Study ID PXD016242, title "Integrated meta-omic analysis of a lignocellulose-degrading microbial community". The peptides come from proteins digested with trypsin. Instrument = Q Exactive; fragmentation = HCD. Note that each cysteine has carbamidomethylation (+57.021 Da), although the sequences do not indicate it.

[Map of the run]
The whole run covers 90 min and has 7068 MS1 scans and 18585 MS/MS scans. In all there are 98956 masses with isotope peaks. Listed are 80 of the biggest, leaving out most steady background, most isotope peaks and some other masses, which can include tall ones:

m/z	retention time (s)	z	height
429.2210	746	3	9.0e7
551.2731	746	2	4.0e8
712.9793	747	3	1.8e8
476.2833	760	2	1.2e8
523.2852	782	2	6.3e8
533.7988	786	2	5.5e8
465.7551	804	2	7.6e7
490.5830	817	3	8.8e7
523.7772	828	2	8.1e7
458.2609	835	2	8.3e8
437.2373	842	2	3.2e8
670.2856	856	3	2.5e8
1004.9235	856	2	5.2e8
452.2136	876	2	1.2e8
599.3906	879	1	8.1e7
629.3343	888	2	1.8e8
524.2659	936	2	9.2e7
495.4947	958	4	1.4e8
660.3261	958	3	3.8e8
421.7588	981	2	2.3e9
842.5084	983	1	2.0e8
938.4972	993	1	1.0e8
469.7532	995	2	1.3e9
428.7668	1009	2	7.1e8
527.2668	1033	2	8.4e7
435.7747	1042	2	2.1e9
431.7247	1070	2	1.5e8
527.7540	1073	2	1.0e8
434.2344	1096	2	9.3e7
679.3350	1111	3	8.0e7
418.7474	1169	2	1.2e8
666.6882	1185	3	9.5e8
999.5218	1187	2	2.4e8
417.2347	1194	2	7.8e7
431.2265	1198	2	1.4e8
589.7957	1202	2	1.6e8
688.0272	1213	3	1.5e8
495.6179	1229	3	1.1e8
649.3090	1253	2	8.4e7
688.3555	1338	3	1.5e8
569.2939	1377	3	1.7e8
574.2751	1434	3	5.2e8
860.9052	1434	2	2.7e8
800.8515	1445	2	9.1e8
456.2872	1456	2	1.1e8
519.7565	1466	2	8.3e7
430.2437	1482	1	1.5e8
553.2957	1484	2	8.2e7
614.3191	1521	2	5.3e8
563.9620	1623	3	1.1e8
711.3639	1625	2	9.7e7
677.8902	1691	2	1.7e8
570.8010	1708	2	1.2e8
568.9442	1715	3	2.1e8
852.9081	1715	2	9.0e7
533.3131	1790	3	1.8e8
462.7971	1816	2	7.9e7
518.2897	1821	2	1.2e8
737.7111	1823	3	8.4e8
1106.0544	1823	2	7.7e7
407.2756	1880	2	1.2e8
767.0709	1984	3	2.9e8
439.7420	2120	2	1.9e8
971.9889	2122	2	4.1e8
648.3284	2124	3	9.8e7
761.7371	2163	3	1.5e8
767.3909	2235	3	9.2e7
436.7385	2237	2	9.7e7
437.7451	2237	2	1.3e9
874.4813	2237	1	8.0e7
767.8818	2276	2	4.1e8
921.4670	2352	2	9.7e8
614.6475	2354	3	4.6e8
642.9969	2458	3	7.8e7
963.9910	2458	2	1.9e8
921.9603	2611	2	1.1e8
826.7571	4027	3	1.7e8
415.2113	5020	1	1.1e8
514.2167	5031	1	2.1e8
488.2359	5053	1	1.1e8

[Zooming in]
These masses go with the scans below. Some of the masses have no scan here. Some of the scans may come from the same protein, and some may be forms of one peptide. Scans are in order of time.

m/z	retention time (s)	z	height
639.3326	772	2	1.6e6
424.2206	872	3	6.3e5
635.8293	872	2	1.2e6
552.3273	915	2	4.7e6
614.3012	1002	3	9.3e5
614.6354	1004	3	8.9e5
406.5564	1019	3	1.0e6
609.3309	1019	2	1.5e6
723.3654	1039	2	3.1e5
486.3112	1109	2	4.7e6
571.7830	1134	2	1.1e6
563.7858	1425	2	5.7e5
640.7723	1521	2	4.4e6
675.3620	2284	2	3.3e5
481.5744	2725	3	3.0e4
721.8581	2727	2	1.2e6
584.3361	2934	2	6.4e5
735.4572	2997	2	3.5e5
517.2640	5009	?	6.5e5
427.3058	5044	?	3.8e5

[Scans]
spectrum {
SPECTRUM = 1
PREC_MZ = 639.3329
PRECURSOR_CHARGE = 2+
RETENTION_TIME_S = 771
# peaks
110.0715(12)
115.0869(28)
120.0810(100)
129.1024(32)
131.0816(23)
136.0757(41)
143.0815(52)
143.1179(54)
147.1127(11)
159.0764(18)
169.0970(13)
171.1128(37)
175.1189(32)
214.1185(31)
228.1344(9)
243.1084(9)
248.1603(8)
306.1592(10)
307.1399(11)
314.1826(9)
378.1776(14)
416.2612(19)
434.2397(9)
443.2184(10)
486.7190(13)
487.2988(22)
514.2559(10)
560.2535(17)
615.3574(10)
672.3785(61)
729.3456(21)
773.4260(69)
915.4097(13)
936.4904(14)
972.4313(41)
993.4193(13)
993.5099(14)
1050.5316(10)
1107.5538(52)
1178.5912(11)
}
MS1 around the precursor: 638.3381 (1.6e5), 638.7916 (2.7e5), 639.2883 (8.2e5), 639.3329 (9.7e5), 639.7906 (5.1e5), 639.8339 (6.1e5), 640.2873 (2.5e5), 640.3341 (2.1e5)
Ions assigned:
ion	m/z
y1	175.1189
y4	416.2612
y5	487.2988
y6	615.3574
y7	672.3785
y8	773.4260
y9	936.4904
y10	993.5099
y11	1050.5316
y12	1107.5538
y13	1178.5912
b2	171.1128
b3	228.1344
a2	143.1179
internal-TG-28	131.0816
internal-TG	159.0764
internal-AGGG	243.1084
immonium Y	136.0757
Assignment: VAGGGYTGQAGAIR (prob. 99%)
From: Small ribosomal subunit protein uS9 (rpsI, A3DGC4, Acetivibrio thermocellus)

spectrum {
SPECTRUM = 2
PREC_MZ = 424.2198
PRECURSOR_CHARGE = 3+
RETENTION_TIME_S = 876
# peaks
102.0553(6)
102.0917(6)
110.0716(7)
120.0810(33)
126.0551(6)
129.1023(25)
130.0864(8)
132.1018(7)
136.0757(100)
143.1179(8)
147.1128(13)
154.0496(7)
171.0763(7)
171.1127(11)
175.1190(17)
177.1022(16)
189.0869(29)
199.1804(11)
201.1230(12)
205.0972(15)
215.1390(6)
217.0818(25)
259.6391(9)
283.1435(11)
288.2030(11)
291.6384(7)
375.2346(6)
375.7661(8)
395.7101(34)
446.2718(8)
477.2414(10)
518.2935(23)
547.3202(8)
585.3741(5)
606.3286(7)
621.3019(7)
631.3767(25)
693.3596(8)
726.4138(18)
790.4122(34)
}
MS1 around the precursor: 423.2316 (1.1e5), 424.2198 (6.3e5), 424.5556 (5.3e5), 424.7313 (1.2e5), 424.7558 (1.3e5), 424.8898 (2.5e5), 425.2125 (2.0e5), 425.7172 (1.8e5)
Ions assigned:
ion	m/z
y1	147.1128
y5	606.3286
y6	693.3596
y7	790.4122
y7^2	395.7101
y8^2	477.2414
b2	171.1127
y1-18	129.1023
y1-17	130.0864
y7-64	726.4138
a2	143.1179
internal-GF-28	177.1022
internal-GF	205.0972
immonium F	120.0810
immonium Y	136.0757
Assignment: IGFYPSSPM(ox)KK (prob. 90%)
From: Small ribosomal subunit protein uS4 (rps4, O26142, Methanothermobacter thermautotrophicus)

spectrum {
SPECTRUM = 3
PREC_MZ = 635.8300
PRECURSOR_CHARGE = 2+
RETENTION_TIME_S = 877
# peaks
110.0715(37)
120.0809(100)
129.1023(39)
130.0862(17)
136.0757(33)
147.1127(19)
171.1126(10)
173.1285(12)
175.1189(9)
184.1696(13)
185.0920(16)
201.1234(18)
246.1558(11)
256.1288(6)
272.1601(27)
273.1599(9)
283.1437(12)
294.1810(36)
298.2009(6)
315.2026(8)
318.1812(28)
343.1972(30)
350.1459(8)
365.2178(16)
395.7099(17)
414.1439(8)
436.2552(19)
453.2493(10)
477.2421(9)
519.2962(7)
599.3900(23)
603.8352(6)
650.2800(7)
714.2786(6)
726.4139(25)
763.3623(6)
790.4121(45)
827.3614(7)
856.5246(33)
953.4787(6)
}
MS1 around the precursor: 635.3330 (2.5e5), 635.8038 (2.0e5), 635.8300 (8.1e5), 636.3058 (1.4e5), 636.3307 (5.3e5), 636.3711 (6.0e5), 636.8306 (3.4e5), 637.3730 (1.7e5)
The same neutral mass as scan 2, in a different charge state and at about the same time. Shared peaks include that scan's b2, y1, y7, y7^2 and y8^2.
Ions assigned:
ion	m/z
y1	147.1127
y4	519.2962
y7	790.4121
y7^2	395.7099
y8	953.4787
y8^2	477.2421
b2	171.1126
b3	318.1812
y1-18	129.1023
y1-17	130.0862
y7-64	726.4139
immonium F	120.0809
immonium Y	136.0757
Assignment: IGFYPSSPM(ox)KK (prob. 99%)
From: Small ribosomal subunit protein uS4 (rps4, O26142, Methanothermobacter thermautotrophicus)

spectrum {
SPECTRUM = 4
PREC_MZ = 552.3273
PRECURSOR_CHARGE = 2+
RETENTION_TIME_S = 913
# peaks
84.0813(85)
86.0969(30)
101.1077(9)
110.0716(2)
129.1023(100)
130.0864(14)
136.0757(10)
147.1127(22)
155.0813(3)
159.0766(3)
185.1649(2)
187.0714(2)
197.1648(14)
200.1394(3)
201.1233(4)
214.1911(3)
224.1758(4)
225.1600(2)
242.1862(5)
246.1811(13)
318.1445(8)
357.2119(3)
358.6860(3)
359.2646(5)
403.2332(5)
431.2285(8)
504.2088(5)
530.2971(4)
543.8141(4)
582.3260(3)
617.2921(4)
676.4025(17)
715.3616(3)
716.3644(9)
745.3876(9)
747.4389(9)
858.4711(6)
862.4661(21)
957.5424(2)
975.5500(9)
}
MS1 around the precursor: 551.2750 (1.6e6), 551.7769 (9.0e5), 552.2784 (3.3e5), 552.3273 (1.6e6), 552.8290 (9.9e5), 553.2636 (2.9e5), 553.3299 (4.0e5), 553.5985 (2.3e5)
Ions assigned:
ion	m/z
y1	147.1127
y2	246.1811
y3	359.2646
y6	676.4025
y7	747.4389
y8	862.4661
y9	975.5500
b2	242.1862
b3	357.2119
b6	582.3260
b7	745.3876
b8	858.4711
b9	957.5424
y1-18	129.1023
y1-17	130.0864
b2-18	224.1758
b2-17	225.1600
a1	101.1077
a2	214.1911
prec-17^2	543.8141
internal-PG	155.0813
internal-DA-28	159.0766
internal-DA	187.0714
internal-PGY	318.1445
internal-PGYI	431.2285
internal-PGYIV	530.2971
immonium K-17	84.0813
immonium L/I	86.0969
immonium Y	136.0757
Assignment: KIDAPGYIVK (prob. 99%)
From: Small ribosomal subunit protein uS4 (rps4, O26142, Methanothermobacter thermautotrophicus)

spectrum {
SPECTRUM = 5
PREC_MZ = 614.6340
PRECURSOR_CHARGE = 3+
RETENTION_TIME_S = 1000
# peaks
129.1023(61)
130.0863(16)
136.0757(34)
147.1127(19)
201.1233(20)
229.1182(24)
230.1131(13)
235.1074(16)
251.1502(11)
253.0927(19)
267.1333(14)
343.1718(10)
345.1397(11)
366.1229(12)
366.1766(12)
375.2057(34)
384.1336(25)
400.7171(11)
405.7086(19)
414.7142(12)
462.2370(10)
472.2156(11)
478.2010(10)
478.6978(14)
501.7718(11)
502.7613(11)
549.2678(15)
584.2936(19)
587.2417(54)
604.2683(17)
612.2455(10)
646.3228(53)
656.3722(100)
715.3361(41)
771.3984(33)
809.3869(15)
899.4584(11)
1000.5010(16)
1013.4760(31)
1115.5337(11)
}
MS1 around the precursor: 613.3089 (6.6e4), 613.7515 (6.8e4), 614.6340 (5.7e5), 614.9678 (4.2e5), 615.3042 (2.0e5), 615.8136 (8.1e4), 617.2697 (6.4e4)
Ions assigned:
ion	m/z
y1	147.1127
y3	375.2057
y4	462.2370
y5	549.2678
y6	646.3228
y7	809.3869
y9	1013.4760
b3	343.1718
b4	472.2156
b5	587.2417
b6	715.3361
b7^2	414.7142
y1-18	129.1023
y1-17	130.0863
b7-18^2	405.7086
immonium Y	136.0757
Assignment: RGEEDKIGFYPSSPMK as its M+1 isotope (prob. 99%)
From: Small ribosomal subunit protein uS4 (rps4, O26142, Methanothermobacter thermautotrophicus)

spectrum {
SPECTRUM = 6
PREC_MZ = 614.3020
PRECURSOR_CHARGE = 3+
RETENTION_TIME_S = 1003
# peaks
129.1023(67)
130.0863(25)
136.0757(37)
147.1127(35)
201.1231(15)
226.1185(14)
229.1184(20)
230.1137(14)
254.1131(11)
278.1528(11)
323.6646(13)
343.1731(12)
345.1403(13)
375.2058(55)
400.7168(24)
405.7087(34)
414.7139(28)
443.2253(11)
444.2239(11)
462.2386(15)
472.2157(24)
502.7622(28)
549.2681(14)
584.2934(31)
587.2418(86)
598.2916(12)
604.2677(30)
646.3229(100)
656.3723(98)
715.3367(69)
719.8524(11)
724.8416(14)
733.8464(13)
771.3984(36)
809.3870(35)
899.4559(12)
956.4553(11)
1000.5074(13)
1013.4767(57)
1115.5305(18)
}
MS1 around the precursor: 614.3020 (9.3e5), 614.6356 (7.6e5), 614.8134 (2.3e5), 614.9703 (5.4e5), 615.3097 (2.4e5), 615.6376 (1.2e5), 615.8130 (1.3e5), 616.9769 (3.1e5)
Ions assigned:
ion	m/z
y1	147.1127
y2	278.1528
y3	375.2058
y4	462.2386
y5	549.2681
y6	646.3229
y6^2	323.6646
y7	809.3870
y8	956.4553
y9	1013.4767
b3	343.1731
b4	472.2157
b5	587.2418
b6	715.3367
b7^2	414.7139
b8^2	443.2253
b10^2	598.2916
b13^2	733.8464
y1-18	129.1023
y1-17	130.0863
y4-18	444.2239
b7-18^2	405.7087
b13-18^2	724.8416
immonium Y	136.0757
Assignment: RGEEDKIGFYPSSPMK (prob. 99%)
From: Small ribosomal subunit protein uS4 (rps4, O26142, Methanothermobacter thermautotrophicus)

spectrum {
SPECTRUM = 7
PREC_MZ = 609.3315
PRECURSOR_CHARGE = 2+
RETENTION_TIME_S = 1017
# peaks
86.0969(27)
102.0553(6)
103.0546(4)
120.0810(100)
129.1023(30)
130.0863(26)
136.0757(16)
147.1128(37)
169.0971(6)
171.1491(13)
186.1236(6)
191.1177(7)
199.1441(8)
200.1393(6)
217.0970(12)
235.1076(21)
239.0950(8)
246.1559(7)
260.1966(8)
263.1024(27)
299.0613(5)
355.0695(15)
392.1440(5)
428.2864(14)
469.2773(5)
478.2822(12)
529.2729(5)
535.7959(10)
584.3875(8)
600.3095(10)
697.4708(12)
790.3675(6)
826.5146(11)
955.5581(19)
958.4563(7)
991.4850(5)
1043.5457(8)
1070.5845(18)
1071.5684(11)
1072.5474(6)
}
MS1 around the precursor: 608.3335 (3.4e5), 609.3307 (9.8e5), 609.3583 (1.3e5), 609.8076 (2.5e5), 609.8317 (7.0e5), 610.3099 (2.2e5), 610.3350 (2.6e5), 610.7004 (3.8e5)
Ions assigned:
ion	m/z
y1	147.1128
y2	260.1966
y4	428.2864
y5	584.3875
y6	697.4708
y7	826.5146
y8	955.5581
y8^2	478.2822
y9	1070.5845
y9^2	535.7959
b2	263.1024
b3	392.1440
b6	790.3675
b8	958.4563
y1-18	129.1023
y1-17	130.0863
y8-18^2	469.2773
a2	235.1076
internal-PA	169.0971
immonium L/I	86.0969
immonium E	102.0553
immonium F	120.0810
Assignment: FDEELRPALK (prob. 99%)
From: Small ribosomal subunit protein uS9 (rpsI, A3DGC4, Acetivibrio thermocellus)

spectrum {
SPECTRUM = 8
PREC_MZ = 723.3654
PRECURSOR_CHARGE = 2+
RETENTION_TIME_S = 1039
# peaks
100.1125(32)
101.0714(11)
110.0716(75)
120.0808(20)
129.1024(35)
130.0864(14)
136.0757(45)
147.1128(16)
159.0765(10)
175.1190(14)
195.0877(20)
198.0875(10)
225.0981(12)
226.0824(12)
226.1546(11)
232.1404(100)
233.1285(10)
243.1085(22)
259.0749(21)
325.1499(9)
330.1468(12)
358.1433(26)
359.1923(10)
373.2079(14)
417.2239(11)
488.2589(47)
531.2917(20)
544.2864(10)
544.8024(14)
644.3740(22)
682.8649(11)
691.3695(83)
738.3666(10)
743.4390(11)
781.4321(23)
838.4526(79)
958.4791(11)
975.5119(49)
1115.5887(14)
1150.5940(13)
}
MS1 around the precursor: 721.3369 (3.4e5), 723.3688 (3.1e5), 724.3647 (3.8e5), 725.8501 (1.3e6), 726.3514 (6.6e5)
Ions assigned:
ion	m/z
y1	175.1190
y2	232.1404
y5	531.2917
y6	644.3740
y7	781.4321
y8	838.4526
y9	975.5119
y9^2	488.2589
y10^2	544.8024
b2	259.0749
b3	358.1433
y9-17	958.4791
b5-64	544.2864
b7-64	738.3666
b11-64	1150.5940
a3	330.1468
prec-64^2	691.3695
internal-HG	195.0877
immonium Q	101.0714
immonium H	110.0716
Assignment: (pyro)-QM(ox)VIHGHIALDGR (prob. 90%)
From: Small ribosomal subunit protein uS4 (rps4, O26142, Methanothermobacter thermautotrophicus)

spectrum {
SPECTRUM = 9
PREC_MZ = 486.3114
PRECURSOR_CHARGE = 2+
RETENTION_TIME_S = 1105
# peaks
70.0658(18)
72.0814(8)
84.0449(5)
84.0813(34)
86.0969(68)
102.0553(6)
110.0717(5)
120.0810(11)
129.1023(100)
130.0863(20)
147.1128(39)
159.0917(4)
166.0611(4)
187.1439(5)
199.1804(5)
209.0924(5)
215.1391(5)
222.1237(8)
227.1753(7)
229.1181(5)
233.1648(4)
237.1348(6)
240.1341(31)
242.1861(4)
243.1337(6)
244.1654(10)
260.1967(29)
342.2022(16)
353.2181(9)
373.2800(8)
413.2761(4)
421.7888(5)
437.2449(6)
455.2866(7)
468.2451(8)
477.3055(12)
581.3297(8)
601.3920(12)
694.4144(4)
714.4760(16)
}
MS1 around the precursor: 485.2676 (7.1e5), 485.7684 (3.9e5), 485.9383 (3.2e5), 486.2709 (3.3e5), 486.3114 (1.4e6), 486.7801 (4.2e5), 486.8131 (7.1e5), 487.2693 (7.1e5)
Ions assigned:
ion	m/z
y1	147.1128
y2	260.1967
y3	373.2800
y5	601.3920
y6	714.4760
y7^2	421.7888
y1-18	129.1023
y1-17	130.0863
y2-18	242.1861
y7-17^2	413.2761
b2-18	240.1341
b3-18	353.2181
b4-18	468.2451
b5-18	581.3297
b6-18	694.4144
a1	102.0553
prec-18^2	477.3055
internal-II-28	199.1804
internal-II	227.1753
internal-ID	229.1181
internal-IDI	342.2022
internal-IDII	455.2866
immonium E-18	84.0449
immonium K-17	84.0813
immonium L/I	86.0969
Assignment: EKIDIILK (prob. 90%)

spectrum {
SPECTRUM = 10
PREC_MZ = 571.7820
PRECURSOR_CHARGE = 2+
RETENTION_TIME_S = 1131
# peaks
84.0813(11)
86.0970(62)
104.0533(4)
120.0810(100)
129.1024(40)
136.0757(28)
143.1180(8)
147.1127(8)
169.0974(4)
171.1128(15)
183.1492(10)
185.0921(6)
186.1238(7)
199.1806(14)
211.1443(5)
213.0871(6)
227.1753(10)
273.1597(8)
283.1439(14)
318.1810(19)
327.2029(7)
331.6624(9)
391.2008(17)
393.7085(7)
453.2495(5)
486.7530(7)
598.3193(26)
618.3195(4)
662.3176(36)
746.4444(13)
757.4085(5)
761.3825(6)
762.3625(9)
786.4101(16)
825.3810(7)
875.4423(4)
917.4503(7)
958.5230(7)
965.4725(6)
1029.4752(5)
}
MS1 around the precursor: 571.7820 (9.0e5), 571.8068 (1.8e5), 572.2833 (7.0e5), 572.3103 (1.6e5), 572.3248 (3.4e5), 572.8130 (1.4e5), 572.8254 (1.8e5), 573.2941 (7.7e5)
Against scan 2, the neutral mass is about 128.09 Da lighter. Shared peaks include scan 2's b2 and y1. Shifted by that mass, divided by the ion's charge: scan 2's y7 to 662.3176 (y6 here), y7^2 to 331.6624 (y6^2 here).
Ions assigned:
ion	m/z
y1	147.1127
y3	391.2008
y6	662.3176
y6^2	331.6624
y7	825.3810
y9	1029.4752
b2	171.1128
b3	318.1810
y1-18	129.1024
y3-64	327.2029
y6-64	598.3193
y7-64	761.3825
y9-64	965.4725
a2	143.1180
internal-PS	185.0921
immonium K-17	84.0813
immonium L/I	86.0970
immonium M	104.0533
immonium F	120.0810
immonium Y	136.0757
Assignment: IGFYPSSPM(ox)K (prob. 99%)
From: Small ribosomal subunit protein uS4 (rps4, O26142, Methanothermobacter thermautotrophicus)

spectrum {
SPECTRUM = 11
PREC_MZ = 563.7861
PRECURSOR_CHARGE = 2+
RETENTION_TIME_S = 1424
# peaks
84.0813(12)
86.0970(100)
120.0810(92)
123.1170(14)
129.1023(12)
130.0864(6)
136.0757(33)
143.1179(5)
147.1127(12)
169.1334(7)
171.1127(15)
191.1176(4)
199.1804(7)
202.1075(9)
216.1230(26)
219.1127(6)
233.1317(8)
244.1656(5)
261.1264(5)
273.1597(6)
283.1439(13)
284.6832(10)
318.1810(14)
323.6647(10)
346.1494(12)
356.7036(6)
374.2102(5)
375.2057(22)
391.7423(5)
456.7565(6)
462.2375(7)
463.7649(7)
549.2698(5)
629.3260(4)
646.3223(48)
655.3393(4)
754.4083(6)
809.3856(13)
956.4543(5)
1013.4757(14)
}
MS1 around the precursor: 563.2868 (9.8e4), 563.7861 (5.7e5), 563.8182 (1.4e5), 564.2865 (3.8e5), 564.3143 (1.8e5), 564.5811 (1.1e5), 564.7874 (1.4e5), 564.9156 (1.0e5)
Against scan 10, the neutral mass is about 15.99 Da lighter. The peaks in common include that scan's b2, b3 and y1. Shifted by that mass, divided by the ion's charge: that scan's y3 to 375.2057, y6 to 646.3223, y6^2 to 323.6647, y7 to 809.3856, y9 to 1013.4757.
Ions assigned:
ion	m/z
y1	147.1127
y3	375.2057
y4	462.2375
y5	549.2698
y6	646.3223
y6^2	323.6647
y7	809.3856
y8	956.4543
y9	1013.4757
b2	171.1127
b3	318.1810
y1-18	129.1023
y1-17	130.0864
y2-17	261.1264
a2	143.1179
immonium K-17	84.0813
immonium L/I	86.0970
immonium F	120.0810
immonium Y	136.0757
Assignment: IGFYPSSPMK (prob. 99%)
From: Small ribosomal subunit protein uS4 (rps4, O26142, Methanothermobacter thermautotrophicus)

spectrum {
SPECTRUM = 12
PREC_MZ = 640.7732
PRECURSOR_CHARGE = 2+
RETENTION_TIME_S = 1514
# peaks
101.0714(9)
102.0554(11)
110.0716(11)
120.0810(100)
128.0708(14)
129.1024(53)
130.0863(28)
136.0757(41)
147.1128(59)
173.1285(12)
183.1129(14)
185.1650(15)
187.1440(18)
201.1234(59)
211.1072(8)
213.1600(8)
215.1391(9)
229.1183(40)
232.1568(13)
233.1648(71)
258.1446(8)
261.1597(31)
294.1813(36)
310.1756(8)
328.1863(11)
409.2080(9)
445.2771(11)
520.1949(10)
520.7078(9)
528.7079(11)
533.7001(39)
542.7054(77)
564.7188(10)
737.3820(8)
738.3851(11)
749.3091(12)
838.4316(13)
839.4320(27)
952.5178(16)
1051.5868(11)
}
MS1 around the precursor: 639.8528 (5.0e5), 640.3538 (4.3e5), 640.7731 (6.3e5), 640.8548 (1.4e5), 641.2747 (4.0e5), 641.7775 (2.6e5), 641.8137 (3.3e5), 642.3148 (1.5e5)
Ions assigned: no ion series assigned
Assignment: no confident match

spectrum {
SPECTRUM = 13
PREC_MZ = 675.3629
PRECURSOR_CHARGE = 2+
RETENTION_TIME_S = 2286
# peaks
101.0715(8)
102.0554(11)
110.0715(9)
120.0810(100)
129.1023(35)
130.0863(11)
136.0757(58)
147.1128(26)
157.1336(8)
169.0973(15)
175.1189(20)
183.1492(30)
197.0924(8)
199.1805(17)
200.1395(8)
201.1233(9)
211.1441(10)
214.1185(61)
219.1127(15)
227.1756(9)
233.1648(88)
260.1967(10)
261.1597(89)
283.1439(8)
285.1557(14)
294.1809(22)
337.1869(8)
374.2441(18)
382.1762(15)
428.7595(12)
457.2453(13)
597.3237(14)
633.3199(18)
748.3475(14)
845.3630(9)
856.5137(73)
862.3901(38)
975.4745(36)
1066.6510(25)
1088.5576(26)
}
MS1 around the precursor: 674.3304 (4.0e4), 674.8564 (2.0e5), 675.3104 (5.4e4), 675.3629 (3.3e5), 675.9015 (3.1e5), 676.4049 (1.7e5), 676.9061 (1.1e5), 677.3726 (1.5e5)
Ions assigned:
ion	m/z
y1	175.1189
y5	633.3199
y6	748.3475
y7	862.3901
y8	975.4745
y9	1088.5576
b2	261.1597
b3	374.2441
y7-17	845.3630
a2	233.1648
internal-LL-28	199.1805
internal-LS	201.1233
internal-LL	227.1756
immonium E	102.0554
immonium F	120.0810
Assignment: LFLLNDEELSR as its M+1 isotope (prob. 99%)
From: Pyruvate:ferredoxin oxidoreductase (Cthe_3120, A3DK36, Acetivibrio thermocellus)

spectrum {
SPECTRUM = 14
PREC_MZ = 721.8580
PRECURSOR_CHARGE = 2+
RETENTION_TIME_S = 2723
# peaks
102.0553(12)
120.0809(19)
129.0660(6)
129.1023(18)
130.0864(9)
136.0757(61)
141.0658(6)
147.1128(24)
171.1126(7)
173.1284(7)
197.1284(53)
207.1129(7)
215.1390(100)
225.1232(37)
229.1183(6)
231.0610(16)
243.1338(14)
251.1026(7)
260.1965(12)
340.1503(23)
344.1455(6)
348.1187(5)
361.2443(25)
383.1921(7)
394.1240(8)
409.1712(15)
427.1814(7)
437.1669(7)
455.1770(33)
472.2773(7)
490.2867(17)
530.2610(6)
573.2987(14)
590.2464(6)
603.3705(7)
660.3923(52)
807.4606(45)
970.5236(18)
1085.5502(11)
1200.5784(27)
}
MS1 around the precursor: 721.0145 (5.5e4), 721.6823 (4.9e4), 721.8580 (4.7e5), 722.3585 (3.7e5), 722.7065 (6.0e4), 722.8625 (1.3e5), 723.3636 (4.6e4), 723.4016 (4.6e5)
Ions assigned:
ion	m/z
y1	147.1128
y2	260.1965
y3	361.2443
y4	490.2867
y5	603.3705
y6	660.3923
y7	807.4606
y8	970.5236
y9	1085.5502
y10	1200.5784
b2	243.1338
y1-18	129.1023
y1-17	130.0864
y4-18	472.2773
b2-18	225.1232
b3-18	340.1503
b4-18	455.1770
a1	102.0553
a2	215.1390
internal-GL	171.1126
internal-LD	229.1183
internal-DD	231.0610
internal-LDD	344.1455
internal-DDY	394.1240
immonium F	120.0809
immonium Y	136.0757
Assignment: ELDDYFGLETLK (prob. 99%)
From: Small ribosomal subunit protein uS9 (rpsI, A3DGC4, Acetivibrio thermocellus)

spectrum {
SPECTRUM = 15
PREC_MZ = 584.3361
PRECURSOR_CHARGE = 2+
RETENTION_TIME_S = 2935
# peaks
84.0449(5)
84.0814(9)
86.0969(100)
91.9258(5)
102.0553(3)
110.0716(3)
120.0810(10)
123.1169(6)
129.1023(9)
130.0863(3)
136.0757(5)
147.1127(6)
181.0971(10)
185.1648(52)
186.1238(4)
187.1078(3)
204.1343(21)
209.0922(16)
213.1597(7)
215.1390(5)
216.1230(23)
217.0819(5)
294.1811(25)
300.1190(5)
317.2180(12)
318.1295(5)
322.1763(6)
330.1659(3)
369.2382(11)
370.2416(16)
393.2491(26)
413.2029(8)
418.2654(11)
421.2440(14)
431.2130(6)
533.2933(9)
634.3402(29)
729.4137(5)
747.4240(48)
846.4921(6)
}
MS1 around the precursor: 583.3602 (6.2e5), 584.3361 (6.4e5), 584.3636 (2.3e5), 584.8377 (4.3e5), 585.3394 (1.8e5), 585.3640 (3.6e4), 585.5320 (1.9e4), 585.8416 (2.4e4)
Ions assigned:
ion	m/z
y1	147.1127
y2	204.1343
y3	317.2180
y4	418.2654
y5	533.2933
y6	634.3402
y7	747.4240
y8	846.4921
b2	209.0922
b3	322.1763
b4	421.2440
y1-18	129.1023
y1-17	130.0863
y2-18	186.1238
y2-17	187.1078
y7-18	729.4137
a1	84.0449
a2	181.0971
a3	294.1811
a4	393.2491
internal-LV-28	185.1648
internal-LV	213.1597
internal-LT	215.1390
internal-TD	217.0819
internal-TDT-18	300.1190
internal-TDT	318.1295
internal-LTD	330.1659
internal-LTDT	431.2130
immonium K-17	84.0814
immonium L/I	86.0969
Assignment: (pyro)-QPLVLTDTLGK (prob. 99%)
From: Small ribosomal subunit protein uS9 (rpsI, A3DGC4, Acetivibrio thermocellus)

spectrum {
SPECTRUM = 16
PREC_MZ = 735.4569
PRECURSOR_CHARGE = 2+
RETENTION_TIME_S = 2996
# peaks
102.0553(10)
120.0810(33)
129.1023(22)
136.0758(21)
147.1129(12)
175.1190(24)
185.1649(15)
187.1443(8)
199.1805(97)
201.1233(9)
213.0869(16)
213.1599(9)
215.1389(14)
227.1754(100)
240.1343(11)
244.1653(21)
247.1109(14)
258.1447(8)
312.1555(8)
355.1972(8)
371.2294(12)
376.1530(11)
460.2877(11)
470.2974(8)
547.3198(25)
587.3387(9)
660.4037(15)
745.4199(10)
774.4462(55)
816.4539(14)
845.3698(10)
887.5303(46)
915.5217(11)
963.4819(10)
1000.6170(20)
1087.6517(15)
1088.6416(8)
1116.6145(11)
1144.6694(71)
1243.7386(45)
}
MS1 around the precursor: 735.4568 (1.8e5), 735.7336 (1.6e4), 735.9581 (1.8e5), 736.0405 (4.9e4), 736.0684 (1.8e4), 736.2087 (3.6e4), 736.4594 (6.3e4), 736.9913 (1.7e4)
Ions assigned:
ion	m/z
y1	175.1190
y4	460.2877
y5	547.3198
y6	660.4037
y7	774.4462
y8	887.5303
y9	1000.6170
y10	1087.6517
y11	1144.6694
y12	1243.7386
b2	227.1754
b5	470.2974
a2	199.1805
internal-LV-28	185.1649
internal-SL	201.1233
internal-LV	213.1599
internal-GSL-18	240.1343
internal-GSL	258.1447
internal-GSLL	371.2294
Assignment: ILVGSLLNLSSVVR (prob. 99%)
From: Probable 2-phosphosulfolactate phosphatase (COPRO5265_1243, B5Y9V2, Coprothermobacter proteolyticus)

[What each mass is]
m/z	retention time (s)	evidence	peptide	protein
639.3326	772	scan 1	VAGGGYTGQAGAIR	rpsI
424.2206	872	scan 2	IGFYPSSPM(ox)KK	rps4
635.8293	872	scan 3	IGFYPSSPM(ox)KK	rps4
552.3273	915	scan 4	KIDAPGYIVK	rps4
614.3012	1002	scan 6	RGEEDKIGFYPSSPMK	rps4
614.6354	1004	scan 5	RGEEDKIGFYPSSPMK as its M+1 isotope	rps4
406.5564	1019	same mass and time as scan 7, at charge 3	FDEELRPALK	rpsI
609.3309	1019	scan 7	FDEELRPALK	rpsI
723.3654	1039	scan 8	(pyro)-QM(ox)VIHGHIALDGR	rps4
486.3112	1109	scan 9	EKIDIILK	-
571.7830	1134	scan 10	IGFYPSSPM(ox)K	rps4
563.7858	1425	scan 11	IGFYPSSPMK	rps4
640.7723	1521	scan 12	not assigned	-
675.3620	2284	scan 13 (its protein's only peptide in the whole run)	LFLLNDEELSR as its M+1 isotope	Pyruvate:ferredoxin oxidoreductase (A3DK36) (rests on one peptide)
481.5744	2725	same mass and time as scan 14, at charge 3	ELDDYFGLETLK	rpsI
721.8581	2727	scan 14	ELDDYFGLETLK	rpsI
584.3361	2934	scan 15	(pyro)-QPLVLTDTLGK	rpsI
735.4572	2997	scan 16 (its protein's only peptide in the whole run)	ILVGSLLNLSSVVR	Probable 2-phosphosulfolactate phosphatase (B5Y9V2) (rests on one peptide)
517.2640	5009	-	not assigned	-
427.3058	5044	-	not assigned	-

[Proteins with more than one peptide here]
- Scans 1, 7, 14 and 15: 4 peptides of Small ribosomal subunit protein uS9 (rpsI, A3DGC4, Acetivibrio thermocellus). These scans cover residues 34-45, 50-60, 67-80 and 90-99 of its 130 residues.
- Scans 2, 3, 4, 5, 6, 8, 10 and 11: 5 peptides of Small ribosomal subunit protein uS4 (rps4, O26142, Methanothermobacter thermautotrophicus). These scans cover residues 123-162 of its 171 residues.